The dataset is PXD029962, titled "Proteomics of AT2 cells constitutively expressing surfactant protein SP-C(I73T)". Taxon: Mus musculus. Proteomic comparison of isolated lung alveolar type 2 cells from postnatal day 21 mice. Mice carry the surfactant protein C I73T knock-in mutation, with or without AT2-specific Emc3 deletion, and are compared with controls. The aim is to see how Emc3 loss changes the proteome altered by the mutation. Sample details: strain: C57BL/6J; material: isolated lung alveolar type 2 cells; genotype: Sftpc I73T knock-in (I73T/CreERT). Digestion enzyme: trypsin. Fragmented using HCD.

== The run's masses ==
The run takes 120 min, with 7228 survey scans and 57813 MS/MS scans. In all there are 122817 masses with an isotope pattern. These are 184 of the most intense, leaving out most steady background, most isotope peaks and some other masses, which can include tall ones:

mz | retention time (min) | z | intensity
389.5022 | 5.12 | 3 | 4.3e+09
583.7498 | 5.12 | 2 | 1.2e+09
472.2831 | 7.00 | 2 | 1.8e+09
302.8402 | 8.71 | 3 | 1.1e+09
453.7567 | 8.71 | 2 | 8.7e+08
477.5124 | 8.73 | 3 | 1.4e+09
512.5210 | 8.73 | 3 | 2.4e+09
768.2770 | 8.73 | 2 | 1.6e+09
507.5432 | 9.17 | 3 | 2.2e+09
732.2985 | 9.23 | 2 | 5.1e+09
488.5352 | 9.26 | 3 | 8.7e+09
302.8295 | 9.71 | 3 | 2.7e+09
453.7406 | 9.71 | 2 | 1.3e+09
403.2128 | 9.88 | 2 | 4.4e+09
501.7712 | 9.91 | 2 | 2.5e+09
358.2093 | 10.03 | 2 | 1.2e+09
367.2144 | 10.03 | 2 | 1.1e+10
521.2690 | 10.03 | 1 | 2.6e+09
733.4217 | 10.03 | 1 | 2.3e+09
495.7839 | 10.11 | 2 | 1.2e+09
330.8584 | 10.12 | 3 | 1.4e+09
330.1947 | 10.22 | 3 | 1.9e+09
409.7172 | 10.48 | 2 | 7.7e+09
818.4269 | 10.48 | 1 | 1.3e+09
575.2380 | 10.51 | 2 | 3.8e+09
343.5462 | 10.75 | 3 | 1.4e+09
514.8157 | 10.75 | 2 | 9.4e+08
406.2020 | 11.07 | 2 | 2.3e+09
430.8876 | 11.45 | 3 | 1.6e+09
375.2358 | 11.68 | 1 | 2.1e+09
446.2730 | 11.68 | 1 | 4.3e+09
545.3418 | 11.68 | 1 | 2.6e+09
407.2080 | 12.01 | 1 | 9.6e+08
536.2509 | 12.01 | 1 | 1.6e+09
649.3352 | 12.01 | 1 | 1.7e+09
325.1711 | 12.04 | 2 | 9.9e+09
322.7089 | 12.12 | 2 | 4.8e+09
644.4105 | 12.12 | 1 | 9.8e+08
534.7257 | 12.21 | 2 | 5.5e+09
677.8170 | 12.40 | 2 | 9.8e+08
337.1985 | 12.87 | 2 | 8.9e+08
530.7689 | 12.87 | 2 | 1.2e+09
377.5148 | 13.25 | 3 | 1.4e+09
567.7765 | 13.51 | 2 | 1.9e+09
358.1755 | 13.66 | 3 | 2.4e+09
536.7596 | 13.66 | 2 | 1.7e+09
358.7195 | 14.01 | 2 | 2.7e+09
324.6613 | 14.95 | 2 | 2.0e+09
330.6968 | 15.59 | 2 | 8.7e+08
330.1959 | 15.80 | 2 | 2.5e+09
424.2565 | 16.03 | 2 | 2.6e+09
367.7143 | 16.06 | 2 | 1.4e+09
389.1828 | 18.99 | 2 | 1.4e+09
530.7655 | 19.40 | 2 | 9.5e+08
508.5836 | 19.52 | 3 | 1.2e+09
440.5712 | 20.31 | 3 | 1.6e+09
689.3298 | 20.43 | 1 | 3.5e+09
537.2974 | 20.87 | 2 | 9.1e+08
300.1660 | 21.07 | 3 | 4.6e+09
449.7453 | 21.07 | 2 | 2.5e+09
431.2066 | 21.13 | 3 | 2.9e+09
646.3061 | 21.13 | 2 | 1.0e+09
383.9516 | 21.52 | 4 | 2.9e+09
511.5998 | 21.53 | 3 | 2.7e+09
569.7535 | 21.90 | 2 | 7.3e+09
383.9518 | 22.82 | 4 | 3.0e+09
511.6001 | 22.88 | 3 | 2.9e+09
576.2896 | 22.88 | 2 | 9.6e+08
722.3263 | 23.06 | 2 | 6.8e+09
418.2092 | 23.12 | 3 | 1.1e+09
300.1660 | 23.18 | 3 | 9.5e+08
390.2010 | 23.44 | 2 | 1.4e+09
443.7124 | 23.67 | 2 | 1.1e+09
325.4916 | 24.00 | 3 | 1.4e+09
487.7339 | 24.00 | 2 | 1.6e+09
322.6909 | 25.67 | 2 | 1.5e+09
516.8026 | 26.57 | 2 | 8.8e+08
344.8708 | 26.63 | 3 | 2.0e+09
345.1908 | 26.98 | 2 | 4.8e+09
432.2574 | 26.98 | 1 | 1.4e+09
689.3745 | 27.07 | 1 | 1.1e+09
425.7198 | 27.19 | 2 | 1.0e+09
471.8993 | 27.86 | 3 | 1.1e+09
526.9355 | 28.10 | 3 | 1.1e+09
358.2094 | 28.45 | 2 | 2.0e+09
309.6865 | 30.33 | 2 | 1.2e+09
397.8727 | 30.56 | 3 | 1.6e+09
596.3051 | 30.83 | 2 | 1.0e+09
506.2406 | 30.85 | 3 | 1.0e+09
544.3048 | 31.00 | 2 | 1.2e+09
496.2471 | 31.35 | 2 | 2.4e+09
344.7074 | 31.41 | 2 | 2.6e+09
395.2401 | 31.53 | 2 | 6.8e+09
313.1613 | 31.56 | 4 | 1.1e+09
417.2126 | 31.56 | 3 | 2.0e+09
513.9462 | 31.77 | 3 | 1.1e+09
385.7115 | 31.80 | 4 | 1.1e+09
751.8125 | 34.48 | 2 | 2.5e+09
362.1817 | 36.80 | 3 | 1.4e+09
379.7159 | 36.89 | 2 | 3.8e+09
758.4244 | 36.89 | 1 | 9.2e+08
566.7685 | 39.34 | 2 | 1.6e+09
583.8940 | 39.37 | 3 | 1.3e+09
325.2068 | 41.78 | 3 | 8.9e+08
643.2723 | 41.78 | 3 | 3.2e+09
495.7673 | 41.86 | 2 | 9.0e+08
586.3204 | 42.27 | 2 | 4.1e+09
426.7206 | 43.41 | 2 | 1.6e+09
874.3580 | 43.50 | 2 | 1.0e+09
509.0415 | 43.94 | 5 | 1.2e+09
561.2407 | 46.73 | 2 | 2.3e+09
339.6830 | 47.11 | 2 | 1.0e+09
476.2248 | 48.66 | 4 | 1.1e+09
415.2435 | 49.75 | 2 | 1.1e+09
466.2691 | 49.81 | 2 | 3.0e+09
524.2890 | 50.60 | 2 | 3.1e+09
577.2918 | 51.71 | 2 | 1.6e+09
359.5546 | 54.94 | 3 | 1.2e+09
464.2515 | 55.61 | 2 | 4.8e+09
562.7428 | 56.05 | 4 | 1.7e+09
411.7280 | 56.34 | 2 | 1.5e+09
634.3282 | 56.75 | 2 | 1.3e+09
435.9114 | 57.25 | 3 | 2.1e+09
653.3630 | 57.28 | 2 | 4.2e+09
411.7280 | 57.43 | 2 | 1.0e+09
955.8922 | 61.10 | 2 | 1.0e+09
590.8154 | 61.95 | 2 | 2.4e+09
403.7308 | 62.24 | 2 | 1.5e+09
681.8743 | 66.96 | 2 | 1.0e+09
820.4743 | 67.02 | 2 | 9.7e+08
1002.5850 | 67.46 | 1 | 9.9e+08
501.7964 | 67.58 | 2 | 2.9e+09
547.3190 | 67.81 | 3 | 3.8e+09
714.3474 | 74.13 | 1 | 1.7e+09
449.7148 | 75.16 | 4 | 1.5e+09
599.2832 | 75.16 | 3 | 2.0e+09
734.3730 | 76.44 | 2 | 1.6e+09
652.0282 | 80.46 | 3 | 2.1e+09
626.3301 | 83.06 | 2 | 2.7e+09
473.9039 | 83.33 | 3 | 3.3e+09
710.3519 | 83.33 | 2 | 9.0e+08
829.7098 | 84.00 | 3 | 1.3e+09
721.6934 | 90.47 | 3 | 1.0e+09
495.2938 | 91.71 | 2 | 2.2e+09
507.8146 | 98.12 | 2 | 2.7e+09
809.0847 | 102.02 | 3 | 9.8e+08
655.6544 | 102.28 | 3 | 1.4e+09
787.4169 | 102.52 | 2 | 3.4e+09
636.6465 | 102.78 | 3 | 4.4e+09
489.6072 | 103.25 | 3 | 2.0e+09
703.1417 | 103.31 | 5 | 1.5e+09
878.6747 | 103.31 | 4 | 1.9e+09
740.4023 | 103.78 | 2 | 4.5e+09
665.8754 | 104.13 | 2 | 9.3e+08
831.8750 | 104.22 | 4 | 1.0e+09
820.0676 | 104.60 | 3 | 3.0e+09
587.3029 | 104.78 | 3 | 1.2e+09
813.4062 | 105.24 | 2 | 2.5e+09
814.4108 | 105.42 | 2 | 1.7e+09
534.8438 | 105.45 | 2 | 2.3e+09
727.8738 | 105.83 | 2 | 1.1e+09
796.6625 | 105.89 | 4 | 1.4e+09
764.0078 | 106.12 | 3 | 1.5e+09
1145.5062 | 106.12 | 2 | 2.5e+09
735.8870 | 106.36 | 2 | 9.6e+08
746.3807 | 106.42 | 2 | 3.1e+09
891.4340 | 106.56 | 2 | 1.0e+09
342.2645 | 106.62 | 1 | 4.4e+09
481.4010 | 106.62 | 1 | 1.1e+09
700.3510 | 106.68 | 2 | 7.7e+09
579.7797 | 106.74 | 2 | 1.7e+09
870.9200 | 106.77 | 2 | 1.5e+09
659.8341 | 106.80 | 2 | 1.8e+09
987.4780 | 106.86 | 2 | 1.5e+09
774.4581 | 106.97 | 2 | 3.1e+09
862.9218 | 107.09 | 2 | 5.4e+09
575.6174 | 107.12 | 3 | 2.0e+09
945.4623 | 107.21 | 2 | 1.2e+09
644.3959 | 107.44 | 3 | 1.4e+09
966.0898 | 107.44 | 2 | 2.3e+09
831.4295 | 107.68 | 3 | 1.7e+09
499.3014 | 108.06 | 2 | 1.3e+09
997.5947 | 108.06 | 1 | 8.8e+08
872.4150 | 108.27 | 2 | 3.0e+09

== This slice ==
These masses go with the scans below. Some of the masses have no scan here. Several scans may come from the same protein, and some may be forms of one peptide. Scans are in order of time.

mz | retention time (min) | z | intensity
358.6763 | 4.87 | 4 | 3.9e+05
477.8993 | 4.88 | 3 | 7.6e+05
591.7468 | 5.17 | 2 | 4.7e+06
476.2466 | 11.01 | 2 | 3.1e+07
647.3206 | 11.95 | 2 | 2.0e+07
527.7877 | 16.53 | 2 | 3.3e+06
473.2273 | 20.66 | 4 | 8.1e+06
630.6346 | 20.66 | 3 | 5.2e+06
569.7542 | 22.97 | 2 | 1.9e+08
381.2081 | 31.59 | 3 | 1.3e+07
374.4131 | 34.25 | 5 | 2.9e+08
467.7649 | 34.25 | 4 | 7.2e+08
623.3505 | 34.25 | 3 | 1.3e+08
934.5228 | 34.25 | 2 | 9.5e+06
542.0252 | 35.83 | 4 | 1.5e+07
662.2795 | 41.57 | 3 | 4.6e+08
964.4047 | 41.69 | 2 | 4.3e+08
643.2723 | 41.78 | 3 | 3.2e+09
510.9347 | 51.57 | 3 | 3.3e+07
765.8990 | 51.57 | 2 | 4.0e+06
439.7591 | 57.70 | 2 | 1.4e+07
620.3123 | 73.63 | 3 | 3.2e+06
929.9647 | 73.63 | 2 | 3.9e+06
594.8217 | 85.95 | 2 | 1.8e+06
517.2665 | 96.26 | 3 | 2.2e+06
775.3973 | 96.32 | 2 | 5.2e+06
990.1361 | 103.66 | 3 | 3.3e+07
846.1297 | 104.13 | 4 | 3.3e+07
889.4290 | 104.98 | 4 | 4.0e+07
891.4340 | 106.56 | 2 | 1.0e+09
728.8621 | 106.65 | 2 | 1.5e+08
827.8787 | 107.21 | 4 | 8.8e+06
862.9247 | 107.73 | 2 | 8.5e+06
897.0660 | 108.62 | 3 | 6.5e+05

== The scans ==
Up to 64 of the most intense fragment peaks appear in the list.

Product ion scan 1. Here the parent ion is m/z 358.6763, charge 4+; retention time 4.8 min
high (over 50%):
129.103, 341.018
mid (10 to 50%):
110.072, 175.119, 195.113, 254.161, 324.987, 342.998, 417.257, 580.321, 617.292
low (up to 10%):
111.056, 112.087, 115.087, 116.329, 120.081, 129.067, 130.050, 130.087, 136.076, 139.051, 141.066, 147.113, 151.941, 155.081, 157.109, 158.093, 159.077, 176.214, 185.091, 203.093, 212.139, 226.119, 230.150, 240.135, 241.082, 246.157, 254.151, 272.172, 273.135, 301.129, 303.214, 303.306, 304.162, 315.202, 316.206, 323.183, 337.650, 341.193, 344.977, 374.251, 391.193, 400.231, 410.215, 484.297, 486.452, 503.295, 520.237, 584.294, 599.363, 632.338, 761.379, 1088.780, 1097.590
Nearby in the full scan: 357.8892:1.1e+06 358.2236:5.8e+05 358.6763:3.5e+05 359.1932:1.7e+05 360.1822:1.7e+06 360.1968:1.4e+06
Peptide call: RPSSGGEEEEKAR, high, 99%
Annotation:
mz,ion
175.119,y1
246.157,y2
374.251,y3
503.295,y4
632.338,y5
761.379,y6
254.161,b2
341.193,b3
157.109,y1-H2O
158.093,y1-NH3
323.183,b3-H2O
410.215,b4-H2O
112.087,imm. R-NH3

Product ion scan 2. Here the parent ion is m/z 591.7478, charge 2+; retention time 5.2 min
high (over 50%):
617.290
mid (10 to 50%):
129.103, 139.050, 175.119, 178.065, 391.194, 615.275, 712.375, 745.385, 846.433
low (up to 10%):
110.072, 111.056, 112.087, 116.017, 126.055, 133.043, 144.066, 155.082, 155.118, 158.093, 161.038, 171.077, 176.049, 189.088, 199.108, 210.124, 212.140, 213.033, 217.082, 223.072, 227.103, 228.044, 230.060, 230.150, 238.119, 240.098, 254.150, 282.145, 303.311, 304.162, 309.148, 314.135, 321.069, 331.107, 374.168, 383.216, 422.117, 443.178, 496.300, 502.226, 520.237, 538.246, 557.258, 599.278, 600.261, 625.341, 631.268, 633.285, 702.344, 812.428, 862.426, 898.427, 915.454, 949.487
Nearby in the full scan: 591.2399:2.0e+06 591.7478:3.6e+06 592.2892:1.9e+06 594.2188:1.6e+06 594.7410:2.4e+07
Peptide call: no confident match

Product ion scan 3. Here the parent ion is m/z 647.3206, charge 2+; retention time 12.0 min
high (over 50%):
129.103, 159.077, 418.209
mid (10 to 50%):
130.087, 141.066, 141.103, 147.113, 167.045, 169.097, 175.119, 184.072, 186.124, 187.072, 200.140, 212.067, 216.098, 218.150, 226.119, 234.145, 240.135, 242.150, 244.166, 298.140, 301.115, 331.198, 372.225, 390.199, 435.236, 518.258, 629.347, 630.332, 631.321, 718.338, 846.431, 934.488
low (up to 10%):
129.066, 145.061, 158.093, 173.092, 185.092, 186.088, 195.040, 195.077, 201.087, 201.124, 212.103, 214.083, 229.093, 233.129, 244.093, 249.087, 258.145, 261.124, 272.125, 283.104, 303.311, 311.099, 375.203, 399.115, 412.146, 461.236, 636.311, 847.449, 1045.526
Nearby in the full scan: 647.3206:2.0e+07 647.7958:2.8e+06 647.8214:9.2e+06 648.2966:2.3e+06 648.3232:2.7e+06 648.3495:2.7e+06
Peptide call: SGSQSSTSQLPSK, high, 99%
Annotation:
mz,ion
147.113,y1
234.145,y2
331.198,y3
847.449,y8
934.488,y9
145.061,b2
129.103,y1-H2O
130.087,y1-NH3
1045.526,y10-NH3
214.083,b3-H2O

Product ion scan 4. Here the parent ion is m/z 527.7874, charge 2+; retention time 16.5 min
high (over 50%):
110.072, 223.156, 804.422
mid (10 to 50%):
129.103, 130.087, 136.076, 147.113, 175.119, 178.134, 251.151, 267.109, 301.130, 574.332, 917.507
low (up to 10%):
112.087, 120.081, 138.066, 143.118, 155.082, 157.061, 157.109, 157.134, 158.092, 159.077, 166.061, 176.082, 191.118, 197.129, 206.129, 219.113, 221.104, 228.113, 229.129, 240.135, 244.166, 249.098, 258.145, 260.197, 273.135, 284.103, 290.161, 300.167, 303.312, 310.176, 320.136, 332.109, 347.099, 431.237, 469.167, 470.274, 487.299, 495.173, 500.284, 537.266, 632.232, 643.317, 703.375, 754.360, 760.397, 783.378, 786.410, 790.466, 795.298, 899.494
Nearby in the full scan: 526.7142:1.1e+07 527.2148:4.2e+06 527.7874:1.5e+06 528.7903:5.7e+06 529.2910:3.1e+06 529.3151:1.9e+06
Peptide call: HITESGLAAR, high, 99%
Annotation:
mz,ion
175.119,y1
487.299,y5
574.332,y6
703.375,y7
804.422,y8
917.507,y9
251.151,b2
157.109,y1-H2O
158.092,y1-NH3
229.129,y2-NH3
300.167,y3-NH3
470.274,y5-NH3
786.410,y8-H2O
899.494,y9-H2O
223.156,a2
240.135,internal SGL-H2O
258.145,internal SGL
110.072,imm. H
112.087,imm. R-NH3

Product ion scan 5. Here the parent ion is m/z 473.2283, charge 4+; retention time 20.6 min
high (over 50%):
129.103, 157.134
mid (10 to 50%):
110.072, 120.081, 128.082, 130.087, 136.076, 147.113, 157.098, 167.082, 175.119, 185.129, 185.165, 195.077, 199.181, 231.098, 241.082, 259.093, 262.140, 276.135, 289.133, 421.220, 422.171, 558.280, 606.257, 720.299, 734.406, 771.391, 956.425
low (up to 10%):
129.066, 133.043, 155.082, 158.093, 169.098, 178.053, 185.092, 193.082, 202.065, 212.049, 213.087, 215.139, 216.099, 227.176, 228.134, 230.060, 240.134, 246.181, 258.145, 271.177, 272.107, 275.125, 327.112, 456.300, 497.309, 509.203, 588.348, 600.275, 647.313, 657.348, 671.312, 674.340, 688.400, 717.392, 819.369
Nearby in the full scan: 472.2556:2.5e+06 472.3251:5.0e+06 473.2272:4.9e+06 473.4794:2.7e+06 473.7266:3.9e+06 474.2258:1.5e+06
Peptide call: AIEEAPSVHHVNPSC(cam)KD, high, 99%
Annotation:
mz,ion
262.140,y2
422.171,y3
509.203,y4
606.257,y5
720.299,y6
819.369,y7
956.425,y8
185.129,b2
157.134,a2
421.220,internal PSVH
558.280,internal PSVHH
657.348,internal PSVHHV
110.072,imm. H
133.043,imm. C(cam)

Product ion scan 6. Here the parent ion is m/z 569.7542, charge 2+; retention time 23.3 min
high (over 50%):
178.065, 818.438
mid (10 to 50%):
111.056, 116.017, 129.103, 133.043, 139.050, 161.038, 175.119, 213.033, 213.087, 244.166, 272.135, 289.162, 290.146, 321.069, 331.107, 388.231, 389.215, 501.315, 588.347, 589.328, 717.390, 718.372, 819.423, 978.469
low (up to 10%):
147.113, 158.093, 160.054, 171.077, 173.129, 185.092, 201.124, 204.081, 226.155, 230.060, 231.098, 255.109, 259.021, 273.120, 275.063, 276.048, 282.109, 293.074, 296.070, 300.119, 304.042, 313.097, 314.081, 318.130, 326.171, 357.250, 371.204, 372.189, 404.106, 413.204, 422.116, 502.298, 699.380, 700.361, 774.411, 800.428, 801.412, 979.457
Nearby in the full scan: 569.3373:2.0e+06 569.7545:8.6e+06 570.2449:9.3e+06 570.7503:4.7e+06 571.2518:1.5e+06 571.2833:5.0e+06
Peptide call: C(cam)C(cam)TESLVNR, high, 99%
Annotation:
mz,ion
175.119,y1
289.162,y2
388.231,y3
501.315,y4
588.347,y5
717.390,y6
818.438,y7
978.469,y8
321.069,b2
422.116,b3
158.093,y1-NH3
272.135,y2-NH3
371.204,y3-NH3
699.380,y6-H2O
700.361,y6-NH3
800.428,y7-H2O
801.412,y7-NH3
404.106,b3-H2O
133.043,a1
293.074,a2
300.119,internal TES-H2O
318.130,internal TES

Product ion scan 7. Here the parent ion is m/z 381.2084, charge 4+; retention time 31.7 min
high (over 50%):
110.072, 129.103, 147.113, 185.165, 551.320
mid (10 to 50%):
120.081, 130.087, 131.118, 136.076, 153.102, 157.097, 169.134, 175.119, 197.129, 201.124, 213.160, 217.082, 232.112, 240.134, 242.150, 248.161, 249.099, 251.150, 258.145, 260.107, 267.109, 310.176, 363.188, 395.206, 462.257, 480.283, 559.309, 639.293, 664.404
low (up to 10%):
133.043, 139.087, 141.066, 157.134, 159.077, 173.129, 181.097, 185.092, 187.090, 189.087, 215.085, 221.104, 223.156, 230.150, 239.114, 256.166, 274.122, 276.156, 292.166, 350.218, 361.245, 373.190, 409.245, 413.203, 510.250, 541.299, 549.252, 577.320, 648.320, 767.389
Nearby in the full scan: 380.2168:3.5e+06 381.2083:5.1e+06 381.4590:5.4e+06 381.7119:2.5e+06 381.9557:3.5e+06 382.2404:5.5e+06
Peptide call: LC(cam)VLHEKT(-h2o)PVSEK, low, 60%; else LC(cam)VLHE(-h2o)KTPVSEK, very low, 25%
Annotation, taking the likeliest candidate:
mz,ion
147.113,y1
276.156,y2
363.188,y3
462.257,y4
559.309,y5
274.122,b2
373.190,b3
129.103,y1-H2O
130.087,y1-NH3
258.145,y2-H2O
541.299,y5-H2O
350.218,internal VLH
395.206,internal HEK
413.203,internal PVSE
510.250,internal C(cam)VLH
110.072,imm. H
133.043,imm. C(cam)

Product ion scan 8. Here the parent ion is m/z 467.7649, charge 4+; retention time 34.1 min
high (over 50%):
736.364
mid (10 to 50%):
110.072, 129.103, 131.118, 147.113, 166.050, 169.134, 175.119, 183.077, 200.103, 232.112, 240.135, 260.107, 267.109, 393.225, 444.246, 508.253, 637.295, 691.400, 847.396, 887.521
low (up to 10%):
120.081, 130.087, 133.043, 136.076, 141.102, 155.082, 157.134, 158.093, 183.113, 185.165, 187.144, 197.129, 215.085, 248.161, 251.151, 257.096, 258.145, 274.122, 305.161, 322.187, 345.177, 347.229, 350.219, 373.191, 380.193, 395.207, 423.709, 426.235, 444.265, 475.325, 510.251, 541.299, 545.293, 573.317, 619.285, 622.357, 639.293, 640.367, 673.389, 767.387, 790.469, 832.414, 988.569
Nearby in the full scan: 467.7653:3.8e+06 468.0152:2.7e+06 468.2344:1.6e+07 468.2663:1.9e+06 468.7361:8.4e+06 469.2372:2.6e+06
Peptide call: LC(cam)VLHEKTPVSEKVTK, high, 99%
Annotation:
mz,ion
147.113,y1
248.161,y2
347.229,y3
475.325,y4
691.400,y6
790.469,y7
887.521,y8
444.265,y8++
988.569,y9
274.122,b2
373.191,b3
129.103,y1-H2O
130.087,y1-NH3
673.389,y6-H2O
345.177,internal SEK
350.219,internal VLH
380.193,internal LHE
395.207,internal HEK
444.246,internal VSEK
510.251,internal C(cam)VLH
541.299,internal PVSEK
640.367,internal PVSEKV
110.072,imm. H
133.043,imm. C(cam)
Looks chimeric with: AQVEDAFR, charge 2, m/z 468.24; its peaks: y1 175.119, b2 200.103, y2 322.187, y3 393.225, y4 508.253, y5 637.295, y6 736.364

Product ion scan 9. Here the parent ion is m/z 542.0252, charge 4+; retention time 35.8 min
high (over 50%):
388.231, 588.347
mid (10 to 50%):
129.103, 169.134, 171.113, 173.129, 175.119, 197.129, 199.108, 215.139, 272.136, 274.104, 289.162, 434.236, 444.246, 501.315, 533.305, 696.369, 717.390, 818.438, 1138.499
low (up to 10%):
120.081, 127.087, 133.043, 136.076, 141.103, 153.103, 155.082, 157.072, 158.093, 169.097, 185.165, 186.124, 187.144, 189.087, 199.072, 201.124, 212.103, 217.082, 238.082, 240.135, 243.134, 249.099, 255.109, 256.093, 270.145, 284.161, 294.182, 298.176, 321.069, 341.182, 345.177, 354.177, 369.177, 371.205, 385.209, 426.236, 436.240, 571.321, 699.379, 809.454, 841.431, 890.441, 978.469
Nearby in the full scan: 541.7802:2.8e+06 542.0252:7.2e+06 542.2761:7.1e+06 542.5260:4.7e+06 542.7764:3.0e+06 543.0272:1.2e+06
Peptide call: TPVSEKVTK(cam)C(cam)C(cam)TESLVNR, low, 40%; else TPVSEK(cam)VTKC(cam)C(cam)TESLVNR, very low, 25%
Annotation, taking the likeliest candidate:
mz,ion
175.119,y1
289.162,y2
388.231,y3
501.315,y4
588.347,y5
717.390,y6
818.438,y7
978.469,y8
1138.499,y9
199.108,b2
298.176,b3
385.209,b4
158.093,y1-NH3
272.136,y2-NH3
571.321,y5-NH3
699.379,y6-H2O
171.113,a2
169.134,internal PV-CO
173.129,internal VT-CO
189.087,internal SE-CO
197.129,internal PV
199.072,internal SE-H2O
201.124,internal VT
217.082,internal SE
284.161,internal PVS
321.069,internal C(cam)C(cam)
345.177,internal SEK
444.246,internal VSEK
133.043,imm. C(cam)

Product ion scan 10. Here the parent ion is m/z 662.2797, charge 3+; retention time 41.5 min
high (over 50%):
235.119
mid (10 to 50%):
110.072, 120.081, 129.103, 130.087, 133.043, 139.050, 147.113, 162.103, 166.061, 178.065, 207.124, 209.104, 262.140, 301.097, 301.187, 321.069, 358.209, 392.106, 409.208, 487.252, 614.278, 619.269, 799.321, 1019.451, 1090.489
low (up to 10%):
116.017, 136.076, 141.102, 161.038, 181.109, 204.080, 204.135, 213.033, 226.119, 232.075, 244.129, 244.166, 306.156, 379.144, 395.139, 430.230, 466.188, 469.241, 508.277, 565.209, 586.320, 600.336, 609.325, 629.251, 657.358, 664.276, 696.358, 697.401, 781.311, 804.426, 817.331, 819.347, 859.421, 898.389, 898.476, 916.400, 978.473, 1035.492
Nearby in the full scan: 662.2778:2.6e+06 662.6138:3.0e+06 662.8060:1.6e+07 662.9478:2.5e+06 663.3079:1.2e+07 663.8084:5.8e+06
Peptide call: C(cam)C(cam)AADDKEAC(cam)FAVE(cam)GPK, medium, 70%
Annotation:
mz,ion
147.113,y1
244.166,y2
301.187,y3
487.252,y4
244.129,y4++
586.320,y5
657.358,y6
804.426,y7
1035.492,y9
321.069,b2
392.106,b3
129.103,y1-H2O
130.087,y1-NH3
469.241,y4-H2O
133.043,a1
379.144,internal AC(cam)F
120.081,imm. F

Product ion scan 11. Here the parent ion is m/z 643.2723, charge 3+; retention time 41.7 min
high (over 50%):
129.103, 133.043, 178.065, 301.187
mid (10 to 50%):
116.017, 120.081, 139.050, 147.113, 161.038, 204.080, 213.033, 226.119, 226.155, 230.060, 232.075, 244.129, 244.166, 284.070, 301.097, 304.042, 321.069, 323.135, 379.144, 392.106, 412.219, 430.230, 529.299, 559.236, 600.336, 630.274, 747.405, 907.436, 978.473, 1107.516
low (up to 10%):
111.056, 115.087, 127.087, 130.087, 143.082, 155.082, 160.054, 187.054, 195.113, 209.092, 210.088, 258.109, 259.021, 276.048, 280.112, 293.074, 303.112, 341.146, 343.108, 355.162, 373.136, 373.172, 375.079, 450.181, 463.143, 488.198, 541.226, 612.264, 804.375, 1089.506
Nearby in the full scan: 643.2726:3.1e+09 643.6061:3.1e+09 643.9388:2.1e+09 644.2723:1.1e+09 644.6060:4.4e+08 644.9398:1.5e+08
Peptide call: C(cam)C(cam)AADDKEAC(cam)FAVEGPK, high, 99%
Annotation:
mz,ion
147.113,y1
244.166,y2
301.187,y3
430.230,y4
529.299,y5
600.336,y6
747.405,y7
907.436,y8
978.473,y9
1107.516,y10
804.375,y15++
321.069,b2
392.106,b3
463.143,b4
129.103,y1-H2O
130.087,y1-NH3
226.155,y2-H2O
412.219,y4-H2O
1089.506,y10-H2O
133.043,a1
293.074,a2
115.087,internal AA-CO
127.087,internal GP-CO
143.082,internal AA
155.082,internal GP
204.080,internal C(cam)A-CO
232.075,internal C(cam)A
244.129,internal DK
258.109,internal AAD
303.112,internal C(cam)AA
355.162,internal DKE-H2O
373.136,internal AADD
373.172,internal DKE
379.144,internal AC(cam)F
450.181,internal AC(cam)FA
488.198,internal DDKE
120.081,imm. F

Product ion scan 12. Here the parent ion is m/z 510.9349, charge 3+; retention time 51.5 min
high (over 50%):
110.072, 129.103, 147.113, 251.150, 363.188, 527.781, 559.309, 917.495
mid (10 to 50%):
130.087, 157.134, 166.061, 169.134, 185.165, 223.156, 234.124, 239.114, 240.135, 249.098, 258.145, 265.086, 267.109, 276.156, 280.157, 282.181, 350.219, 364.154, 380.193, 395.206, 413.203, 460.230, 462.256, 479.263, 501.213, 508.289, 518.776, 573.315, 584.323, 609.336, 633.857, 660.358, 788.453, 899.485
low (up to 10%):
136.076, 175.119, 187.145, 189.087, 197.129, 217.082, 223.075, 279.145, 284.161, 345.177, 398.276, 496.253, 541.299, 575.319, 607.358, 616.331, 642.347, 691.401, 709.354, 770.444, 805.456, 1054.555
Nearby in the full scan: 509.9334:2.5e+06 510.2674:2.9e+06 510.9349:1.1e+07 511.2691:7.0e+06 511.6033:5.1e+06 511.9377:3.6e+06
Peptide call: LC(triox)VLHEKTPVSEK, fairly high, 90%
Annotation:
mz,ion
147.113,y1
276.156,y2
363.188,y3
462.256,y4
559.309,y5
280.157,y5++
660.358,y6
788.453,y7
917.495,y8
1054.555,y9
527.781,y9++
584.323,y10++
633.857,y11++
709.354,y12++
265.086,b2
364.154,b3
129.103,y1-H2O
130.087,y1-NH3
258.145,y2-H2O
345.177,y3-H2O
541.299,y5-H2O
642.347,y6-H2O
770.444,y7-H2O
899.485,y8-H2O
518.776,y9-H2O++
575.319,y10-H2O++
169.134,internal PV-CO
189.087,internal SE-CO
197.129,internal PV
217.082,internal SE
223.156,internal LH-CO
239.114,internal HE-CO
249.098,internal HE-H2O
251.150,internal LH
267.109,internal HE
284.161,internal PVS
350.219,internal VLH
380.193,internal LHE
395.206,internal HEK
413.203,internal PVSE
479.263,internal VLHE
496.253,internal HEKT
501.213,internal C(triox)VLH
508.289,internal LHEK
110.072,imm. H

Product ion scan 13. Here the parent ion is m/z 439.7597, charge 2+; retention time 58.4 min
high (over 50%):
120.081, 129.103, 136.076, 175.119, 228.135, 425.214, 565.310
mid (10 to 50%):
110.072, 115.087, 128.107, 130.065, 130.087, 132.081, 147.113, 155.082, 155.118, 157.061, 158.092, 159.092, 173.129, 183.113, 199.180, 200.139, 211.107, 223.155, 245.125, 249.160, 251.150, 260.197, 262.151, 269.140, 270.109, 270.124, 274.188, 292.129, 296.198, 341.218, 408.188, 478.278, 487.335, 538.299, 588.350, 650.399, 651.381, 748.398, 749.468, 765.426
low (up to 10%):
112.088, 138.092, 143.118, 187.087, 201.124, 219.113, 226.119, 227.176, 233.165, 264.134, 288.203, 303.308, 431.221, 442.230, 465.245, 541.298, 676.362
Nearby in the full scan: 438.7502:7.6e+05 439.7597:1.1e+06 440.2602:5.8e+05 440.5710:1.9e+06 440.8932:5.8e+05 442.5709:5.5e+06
Peptide call: INLIYSR, high, 99%
Annotation:
mz,ion
175.119,y1
262.151,y2
425.214,y3
538.299,y4
651.381,y5
765.426,y6
228.135,b2
341.218,b3
158.092,y1-NH3
245.125,y2-NH3
408.188,y3-NH3
748.398,y6-NH3
211.107,b2-NH3
200.139,a2
112.088,imm. R-NH3
136.076,imm. Y

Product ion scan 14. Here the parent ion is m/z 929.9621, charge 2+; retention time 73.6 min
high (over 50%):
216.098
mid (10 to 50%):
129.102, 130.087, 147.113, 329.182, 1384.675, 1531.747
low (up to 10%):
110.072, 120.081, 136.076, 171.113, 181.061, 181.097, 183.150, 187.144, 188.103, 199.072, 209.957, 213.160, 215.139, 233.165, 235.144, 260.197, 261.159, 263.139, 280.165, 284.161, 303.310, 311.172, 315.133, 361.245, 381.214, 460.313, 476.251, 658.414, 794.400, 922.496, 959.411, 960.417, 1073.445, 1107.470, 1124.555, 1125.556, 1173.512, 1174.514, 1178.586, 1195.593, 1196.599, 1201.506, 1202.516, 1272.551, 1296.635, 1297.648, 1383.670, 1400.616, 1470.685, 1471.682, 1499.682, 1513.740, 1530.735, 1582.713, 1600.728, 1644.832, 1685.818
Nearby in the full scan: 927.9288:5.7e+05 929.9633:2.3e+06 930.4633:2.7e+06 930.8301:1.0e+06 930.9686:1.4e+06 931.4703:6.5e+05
Peptide call: SQIFSTASDNQPTVTIK, carrying a sodium ion in place of a proton (+21.982 Da) at an undetermined site, fairly high, 90%
Annotation:
mz,ion
147.113,y1
260.197,y2
361.245,y3
460.313,y4
658.414,y6
1124.555,y10
1195.593,y11
1296.635,y12
1383.670,y13
1530.735,y14
216.098,b2
329.182,b3
476.251,b4
959.411,b9
1073.445,b10
1201.506,b11
129.102,y1-H2O
130.087,y1-NH3
199.072,b2-NH3
311.172,b3-H2O
1582.713,b15-NH3
188.103,a2
1173.512,a11
187.144,internal TI-CO
215.139,internal TI
233.165,internal IF-CO
261.159,internal IF
120.081,imm. F
960.417,b9 M+1

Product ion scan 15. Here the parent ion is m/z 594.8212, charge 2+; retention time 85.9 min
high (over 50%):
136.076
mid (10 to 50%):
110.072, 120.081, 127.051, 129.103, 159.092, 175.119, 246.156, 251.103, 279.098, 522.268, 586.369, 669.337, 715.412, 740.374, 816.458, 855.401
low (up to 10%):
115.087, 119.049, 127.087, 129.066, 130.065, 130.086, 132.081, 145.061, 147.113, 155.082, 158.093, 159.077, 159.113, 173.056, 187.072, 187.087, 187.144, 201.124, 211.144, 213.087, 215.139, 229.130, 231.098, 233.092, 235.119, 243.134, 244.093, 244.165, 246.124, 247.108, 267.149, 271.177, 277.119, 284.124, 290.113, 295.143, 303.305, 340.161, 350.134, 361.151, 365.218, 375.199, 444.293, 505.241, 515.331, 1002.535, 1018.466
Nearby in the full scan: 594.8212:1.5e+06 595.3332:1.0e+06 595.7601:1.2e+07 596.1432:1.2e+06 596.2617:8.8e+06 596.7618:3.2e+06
Peptide call: VSWTEAAGVIR, fairly high, 90%
Annotation:
mz,ion
175.119,y1
444.293,y4
515.331,y5
586.369,y6
715.412,y7
816.458,y8
1002.535,y9
158.093,y1-NH3
271.177,y2-NH3
159.113,a2
159.092,imm. W
Looks chimeric with: GDYDAFFEAR, charge 2, m/z 595.76; its peaks: b2 173.056, y2 246.156, y3 375.199, y4 522.268, y5 669.337, y6 740.374, y7 855.401, y8 1018.466

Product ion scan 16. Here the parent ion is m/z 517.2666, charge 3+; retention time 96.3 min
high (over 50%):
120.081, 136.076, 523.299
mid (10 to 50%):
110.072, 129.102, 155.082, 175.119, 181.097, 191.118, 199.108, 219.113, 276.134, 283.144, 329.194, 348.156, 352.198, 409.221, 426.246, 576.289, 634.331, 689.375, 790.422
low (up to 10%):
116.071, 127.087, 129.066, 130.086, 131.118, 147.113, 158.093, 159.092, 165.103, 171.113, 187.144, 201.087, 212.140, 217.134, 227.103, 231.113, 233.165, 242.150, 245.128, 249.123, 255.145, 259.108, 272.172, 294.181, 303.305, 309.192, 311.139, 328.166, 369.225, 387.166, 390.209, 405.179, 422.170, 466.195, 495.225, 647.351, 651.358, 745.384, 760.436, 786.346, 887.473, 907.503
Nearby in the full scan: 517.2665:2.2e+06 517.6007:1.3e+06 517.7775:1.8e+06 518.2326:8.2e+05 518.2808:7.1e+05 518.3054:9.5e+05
Peptide call: FAEFQYLQPGPPR, high, 99%
Annotation:
mz,ion
175.119,y1
272.172,y2
369.225,y3
426.246,y4
523.299,y5
651.358,y6
219.113,b2
348.156,b3
495.225,b4
786.346,b6
158.093,y1-NH3
255.145,y2-NH3
352.198,y3-NH3
409.221,y4-NH3
634.331,y6-NH3
191.118,a2
127.087,internal PG-CO
155.082,internal PG
201.087,internal AE
242.150,internal LQ
276.134,internal FQ
387.166,internal EFQ-H2O
405.179,internal EFQ
120.081,imm. F
136.076,imm. Y

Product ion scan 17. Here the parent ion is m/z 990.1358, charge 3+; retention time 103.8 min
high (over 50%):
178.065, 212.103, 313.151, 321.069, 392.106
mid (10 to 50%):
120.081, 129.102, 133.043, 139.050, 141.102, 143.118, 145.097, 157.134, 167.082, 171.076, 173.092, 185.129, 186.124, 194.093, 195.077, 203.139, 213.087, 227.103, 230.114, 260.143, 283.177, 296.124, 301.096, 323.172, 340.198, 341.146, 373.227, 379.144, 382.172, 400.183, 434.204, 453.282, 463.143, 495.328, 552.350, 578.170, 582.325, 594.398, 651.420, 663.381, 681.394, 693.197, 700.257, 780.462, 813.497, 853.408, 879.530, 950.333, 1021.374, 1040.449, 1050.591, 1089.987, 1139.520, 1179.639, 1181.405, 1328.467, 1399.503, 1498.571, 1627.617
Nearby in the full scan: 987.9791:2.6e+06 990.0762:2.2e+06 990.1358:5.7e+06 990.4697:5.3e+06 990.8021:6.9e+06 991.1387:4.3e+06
Against scan 11, the neutral mass is about 1040.59 Da heavier. Shared peaks include scan 11's b2, b3 and b4.
Peptide call: C(cam)C(cam)AADDKEAC(cam)FAVEGPK(cam)LVVSTQTALA, medium, 70%
Annotation:
mz,ion
203.139,y2
321.069,b2
392.106,b3
463.143,b4
578.170,b5
693.197,b6
950.333,b8
1021.374,b9
1181.405,b10
1328.467,b11
1399.503,b12
700.257,b12++
1498.571,b13
1627.617,b14
1040.449,b18++
1089.987,b19++
1139.520,b20++
185.129,y2-H2O
133.043,a1
340.198,internal GPK(cam)
379.144,internal AC(cam)F
453.282,internal GPK(cam)L
495.328,internal PK(cam)LV
594.398,internal PK(cam)LVV
120.081,imm. F

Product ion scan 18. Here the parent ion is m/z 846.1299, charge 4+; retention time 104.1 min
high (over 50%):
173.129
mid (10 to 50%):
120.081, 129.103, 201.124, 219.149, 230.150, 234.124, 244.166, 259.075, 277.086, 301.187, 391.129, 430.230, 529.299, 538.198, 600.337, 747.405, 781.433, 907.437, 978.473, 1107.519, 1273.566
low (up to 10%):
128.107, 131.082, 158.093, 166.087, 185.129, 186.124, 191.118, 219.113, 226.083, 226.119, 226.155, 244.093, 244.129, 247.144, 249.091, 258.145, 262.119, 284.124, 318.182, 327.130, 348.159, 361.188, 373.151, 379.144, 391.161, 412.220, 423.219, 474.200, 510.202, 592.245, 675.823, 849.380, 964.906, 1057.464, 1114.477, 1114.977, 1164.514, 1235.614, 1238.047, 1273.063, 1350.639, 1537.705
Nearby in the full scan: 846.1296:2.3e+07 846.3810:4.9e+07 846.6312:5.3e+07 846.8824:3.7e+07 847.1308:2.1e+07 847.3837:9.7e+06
Compared with scan 11, this peptide measures about 1453.70 Da heavier. Recurring here: that scan's y3, y4, y5, y6, y7, y8, y9 and y10.
Peptide call: TVM(ox)ENFVAFVDK(cam)C(cam)C(cam)AADDKEAC(cam)FAVEGPK, medium, 65%
Annotation:
mz,ion
244.166,y2
301.187,y3
430.230,y4
529.299,y5
600.337,y6
747.405,y7
907.437,y8
978.473,y9
1107.519,y10
1235.614,y11
1350.639,y12
675.823,y12++
1114.477,y19++
1273.063,y22++
201.124,b2
348.159,b3
1238.047,b21++
129.103,y1-H2O
226.155,y2-H2O
412.220,y4-H2O
173.129,a2
191.118,internal AF-CO
219.113,internal AF
219.149,internal FV-CO
226.083,internal EN-H2O
230.150,internal KE-CO
234.124,internal NF-CO
244.093,internal EN
244.129,internal DK
247.144,internal FV
249.091,internal M(ox)E-CO
258.145,internal KE
259.075,internal M(ox)E-H2O
262.119,internal NF
277.086,internal M(ox)E
284.124,internal EGP
318.182,internal FVA
361.188,internal NFV
373.151,internal ENF-H2O
379.144,internal AC(cam)F
391.129,internal M(ox)EN
391.161,internal ENF
538.198,internal M(ox)ENF
120.081,imm. F
1114.977,y19++ M+1
1273.566,y22++ M+1

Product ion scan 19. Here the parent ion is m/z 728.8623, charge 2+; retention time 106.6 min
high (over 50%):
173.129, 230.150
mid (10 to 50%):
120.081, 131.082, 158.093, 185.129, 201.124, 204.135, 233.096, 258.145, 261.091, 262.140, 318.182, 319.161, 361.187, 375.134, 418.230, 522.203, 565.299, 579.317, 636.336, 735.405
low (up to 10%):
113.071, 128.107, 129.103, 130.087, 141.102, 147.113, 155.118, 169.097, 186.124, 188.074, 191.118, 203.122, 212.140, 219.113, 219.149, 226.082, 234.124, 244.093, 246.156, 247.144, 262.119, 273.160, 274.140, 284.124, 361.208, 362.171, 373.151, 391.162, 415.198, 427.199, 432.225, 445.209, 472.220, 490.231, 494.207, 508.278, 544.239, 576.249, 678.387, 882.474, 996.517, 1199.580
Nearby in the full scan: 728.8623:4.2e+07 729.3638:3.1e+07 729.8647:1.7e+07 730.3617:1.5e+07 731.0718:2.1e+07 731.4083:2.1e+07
Peptide call: unassigned

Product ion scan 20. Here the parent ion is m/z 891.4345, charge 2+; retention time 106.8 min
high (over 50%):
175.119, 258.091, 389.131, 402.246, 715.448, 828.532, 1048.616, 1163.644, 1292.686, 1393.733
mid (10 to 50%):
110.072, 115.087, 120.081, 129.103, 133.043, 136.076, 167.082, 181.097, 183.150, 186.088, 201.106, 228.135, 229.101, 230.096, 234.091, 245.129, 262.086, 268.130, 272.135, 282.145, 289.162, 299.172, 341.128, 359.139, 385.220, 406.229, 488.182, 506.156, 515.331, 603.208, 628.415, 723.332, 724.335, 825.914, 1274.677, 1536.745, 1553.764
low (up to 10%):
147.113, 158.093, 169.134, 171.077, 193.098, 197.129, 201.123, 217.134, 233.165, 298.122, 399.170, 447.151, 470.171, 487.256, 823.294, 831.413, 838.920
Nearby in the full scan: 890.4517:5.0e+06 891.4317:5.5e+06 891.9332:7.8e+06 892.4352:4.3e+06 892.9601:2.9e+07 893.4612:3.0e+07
Peptide call: unassigned

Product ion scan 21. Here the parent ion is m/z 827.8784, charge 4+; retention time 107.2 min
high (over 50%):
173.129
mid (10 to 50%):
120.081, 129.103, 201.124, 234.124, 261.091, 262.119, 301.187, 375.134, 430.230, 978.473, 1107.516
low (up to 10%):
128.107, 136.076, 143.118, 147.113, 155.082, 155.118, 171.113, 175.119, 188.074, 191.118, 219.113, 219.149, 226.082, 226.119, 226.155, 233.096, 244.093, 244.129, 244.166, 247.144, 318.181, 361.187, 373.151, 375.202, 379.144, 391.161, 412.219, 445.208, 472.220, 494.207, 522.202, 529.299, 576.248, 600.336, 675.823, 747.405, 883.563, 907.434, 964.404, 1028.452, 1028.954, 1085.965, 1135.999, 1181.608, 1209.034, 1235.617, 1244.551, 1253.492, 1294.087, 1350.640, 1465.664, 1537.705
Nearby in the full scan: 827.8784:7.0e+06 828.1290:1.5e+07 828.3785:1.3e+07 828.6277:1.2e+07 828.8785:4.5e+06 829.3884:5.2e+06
Relative to scan 11, this peptide measures about 1380.69 Da heavier. Shared peaks include that scan's y3, y4, y5, y6, y7, y8, y9 and y10.
Peptide call: TVMENFVAFVDKC(cam)C(cam)AADDKEAC(cam)FAVEGPK, high, 99%
Annotation:
mz,ion
147.113,y1
244.166,y2
301.187,y3
430.230,y4
529.299,y5
600.336,y6
747.405,y7
907.434,y8
978.473,y9
1107.516,y10
1235.617,y11
1350.640,y12
675.823,y12++
1465.664,y13
964.404,y17++
1028.452,y18++
1085.965,y19++
1209.034,y21++
1244.551,y22++
1294.087,y23++
201.124,b2
129.103,y1-H2O
226.155,y2-H2O
412.219,y4-H2O
173.129,a2
143.118,internal VA-CO
155.082,internal GP
171.113,internal VA
191.118,internal AF-CO
219.113,internal AF
219.149,internal FV-CO
226.082,internal EN-H2O
233.096,internal ME-CO
234.124,internal NF-CO
244.093,internal EN
244.129,internal DK
247.144,internal FV
261.091,internal ME
262.119,internal NF
318.181,internal FVA
361.187,internal NFV
373.151,internal ENF-H2O
375.134,internal MEN
379.144,internal AC(cam)F
391.161,internal ENF
522.202,internal MENF
120.081,imm. F
1028.954,y18++ M+1

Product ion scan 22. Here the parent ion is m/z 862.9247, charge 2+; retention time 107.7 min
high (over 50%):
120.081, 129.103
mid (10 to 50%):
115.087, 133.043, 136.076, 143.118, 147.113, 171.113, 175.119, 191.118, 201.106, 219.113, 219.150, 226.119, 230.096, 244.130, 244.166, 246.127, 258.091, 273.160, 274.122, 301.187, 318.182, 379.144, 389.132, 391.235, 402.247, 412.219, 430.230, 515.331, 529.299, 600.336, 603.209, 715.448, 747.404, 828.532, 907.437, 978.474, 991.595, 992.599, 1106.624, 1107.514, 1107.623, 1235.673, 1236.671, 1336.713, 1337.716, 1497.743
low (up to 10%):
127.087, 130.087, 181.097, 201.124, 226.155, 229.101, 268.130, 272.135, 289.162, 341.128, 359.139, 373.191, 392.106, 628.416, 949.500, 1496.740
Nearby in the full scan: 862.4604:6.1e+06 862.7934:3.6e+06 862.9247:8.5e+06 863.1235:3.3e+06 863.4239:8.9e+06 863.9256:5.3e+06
Peptide call: MPC(cam)TEDYLSLILNR, high, 99%
Annotation:
mz,ion
175.119,y1
289.162,y2
402.247,y3
515.331,y4
628.416,y5
715.448,y6
828.532,y7
991.595,y8
1106.624,y9
1235.673,y10
1336.713,y11
1496.740,y12
229.101,b2
389.132,b3
272.135,y2-NH3
201.106,a2
341.128,internal PC(cam)T-H2O
359.139,internal PC(cam)T
603.209,internal PC(cam)TED
133.043,imm. C(cam)
136.076,imm. Y
992.599,y8 M+1
1107.623,y9 M+1

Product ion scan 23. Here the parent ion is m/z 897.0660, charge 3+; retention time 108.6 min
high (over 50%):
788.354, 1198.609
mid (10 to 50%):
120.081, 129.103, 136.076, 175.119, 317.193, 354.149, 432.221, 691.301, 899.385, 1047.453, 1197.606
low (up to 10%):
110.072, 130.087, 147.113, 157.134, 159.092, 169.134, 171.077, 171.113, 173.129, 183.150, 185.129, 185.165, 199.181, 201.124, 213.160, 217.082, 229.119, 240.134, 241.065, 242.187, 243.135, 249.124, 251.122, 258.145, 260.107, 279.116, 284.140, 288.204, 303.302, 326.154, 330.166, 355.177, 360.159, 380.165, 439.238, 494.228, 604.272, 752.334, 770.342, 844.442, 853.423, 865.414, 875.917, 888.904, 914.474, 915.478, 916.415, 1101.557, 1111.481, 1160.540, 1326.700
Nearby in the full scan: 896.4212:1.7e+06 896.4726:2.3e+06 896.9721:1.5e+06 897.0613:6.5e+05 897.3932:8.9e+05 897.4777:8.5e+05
Peptide call: MFTSGIDLMDMASELMQPSGDDAAR, high, 99%
Annotation:
mz,ion
175.119,y1
317.193,y3
432.221,y4
604.272,y6
691.301,y7
788.354,y8
916.415,y9
1047.453,y10
1160.540,y11
279.116,b2
380.165,b3
752.334,b7
865.414,b8
1111.481,b10
770.342,y8-H2O
899.385,y9-NH3
251.122,a2
240.134,internal SGI-H2O
258.145,internal SGI
330.166,internal SEL
360.159,internal DLM
120.081,imm. F

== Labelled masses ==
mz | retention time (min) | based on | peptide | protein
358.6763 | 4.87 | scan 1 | RPSSGGEEEEKAR | Ccar2
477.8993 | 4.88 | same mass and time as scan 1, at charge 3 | RPSSGGEEEEKAR | Ccar2
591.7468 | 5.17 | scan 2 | unknown | -
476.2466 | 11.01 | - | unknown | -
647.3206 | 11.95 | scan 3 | SGSQSSTSQLPSK | Cdkn2aip
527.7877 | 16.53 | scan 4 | HITESGLAAR | Tjp3
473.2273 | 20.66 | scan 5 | AIEEAPSVHHVNPSC(cam)KD | Ptges2
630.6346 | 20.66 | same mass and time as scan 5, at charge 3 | AIEEAPSVHHVNPSC(cam)KD | Ptges2
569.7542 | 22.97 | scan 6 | C(cam)C(cam)TESLVNR | ALB of Bos taurus, a contaminant
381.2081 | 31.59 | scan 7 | LC(cam)VLHEKT(-h2o)PVSEK (site uncertain) | ALB of Bos taurus, a contaminant
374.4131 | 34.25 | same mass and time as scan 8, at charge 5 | LC(cam)VLHEKTPVSEKVTK | ALB of Bos taurus, a contaminant
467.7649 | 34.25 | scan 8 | LC(cam)VLHEKTPVSEKVTK | ALB of Bos taurus, a contaminant
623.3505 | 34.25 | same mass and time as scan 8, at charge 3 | LC(cam)VLHEKTPVSEKVTK | ALB of Bos taurus, a contaminant
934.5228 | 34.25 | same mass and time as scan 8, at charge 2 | LC(cam)VLHEKTPVSEKVTK | ALB of Bos taurus, a contaminant
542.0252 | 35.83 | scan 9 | TPVSEKVTK(cam)C(cam)C(cam)TESLVNR (only a guess) | ALB of Bos taurus, a contaminant, if the peptide is right
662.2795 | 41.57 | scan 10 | C(cam)C(cam)AADDKEAC(cam)FAVE(cam)GPK (uncertain) | ALB of Bos taurus, a contaminant, if the peptide is right
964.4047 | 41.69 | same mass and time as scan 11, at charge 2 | C(cam)C(cam)AADDKEAC(cam)FAVEGPK | ALB of Bos taurus, a contaminant
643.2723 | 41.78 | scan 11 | C(cam)C(cam)AADDKEAC(cam)FAVEGPK | ALB of Bos taurus, a contaminant
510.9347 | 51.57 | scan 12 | LC(triox)VLHEKTPVSEK | ALB of Bos taurus, a contaminant
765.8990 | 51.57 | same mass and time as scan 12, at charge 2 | LC(triox)VLHEKTPVSEK | ALB of Bos taurus, a contaminant
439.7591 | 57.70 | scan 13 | INLIYSR | Ech1
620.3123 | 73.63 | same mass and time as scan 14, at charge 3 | SQIFSTASDNQPTVTIK with a sodium ion in place of a proton (+21.982 Da); the site is not settled | Hspa5
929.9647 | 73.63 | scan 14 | SQIFSTASDNQPTVTIK with a sodium ion in place of a proton (+21.982 Da); the site is not settled | Hspa5
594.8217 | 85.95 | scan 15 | VSWTEAAGVIR | Cryzl1
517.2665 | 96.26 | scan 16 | FAEFQYLQPGPPR | Ccar2
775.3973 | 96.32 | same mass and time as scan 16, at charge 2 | FAEFQYLQPGPPR | Ccar2
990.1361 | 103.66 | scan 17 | C(cam)C(cam)AADDKEAC(cam)FAVEGPK(cam)LVVSTQTALA (uncertain) | ALB of Bos taurus, a contaminant, if the peptide is right
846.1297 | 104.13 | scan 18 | TVM(ox)ENFVAFVDK(cam)C(cam)C(cam)AADDKEAC(cam)FAVEGPK (uncertain) | ALB of Bos taurus, a contaminant, if the peptide is right
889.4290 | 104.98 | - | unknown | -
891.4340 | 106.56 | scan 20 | unknown | -
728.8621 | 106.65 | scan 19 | unknown | -
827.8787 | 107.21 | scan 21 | TVMENFVAFVDKC(cam)C(cam)AADDKEAC(cam)FAVEGPK | ALB of Bos taurus, a contaminant
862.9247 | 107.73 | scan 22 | MPC(cam)TEDYLSLILNR | ALB of Bos taurus, a contaminant
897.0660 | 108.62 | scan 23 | MFTSGIDLMDMASELMQPSGDDAAR | Ech1

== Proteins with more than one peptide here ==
- Scans 1 and 16: 2 peptides of Cell cycle and apoptosis regulator protein 2 (Ccar2, Q8VDP4). These scans cover residues 405-417 and 623-635 of its 922 residues.
- Scans 6, 7, 8, 11, 12, 21 and 22: 6 peptides of Albumin (ALB, P02769, Bos taurus), a common contaminant. These scans cover residues 469-507 and 569-597 of its 607 residues. Scans 9, 10, 17 and 18 may belong here too.
- Scans 13 and 23: 2 peptides of Delta(3,5)-Delta(2,4)-dienoyl-CoA isomerase, mitochondrial (Ech1, O35459). These scans cover residues 112-136 and 276-282 of its 327 residues.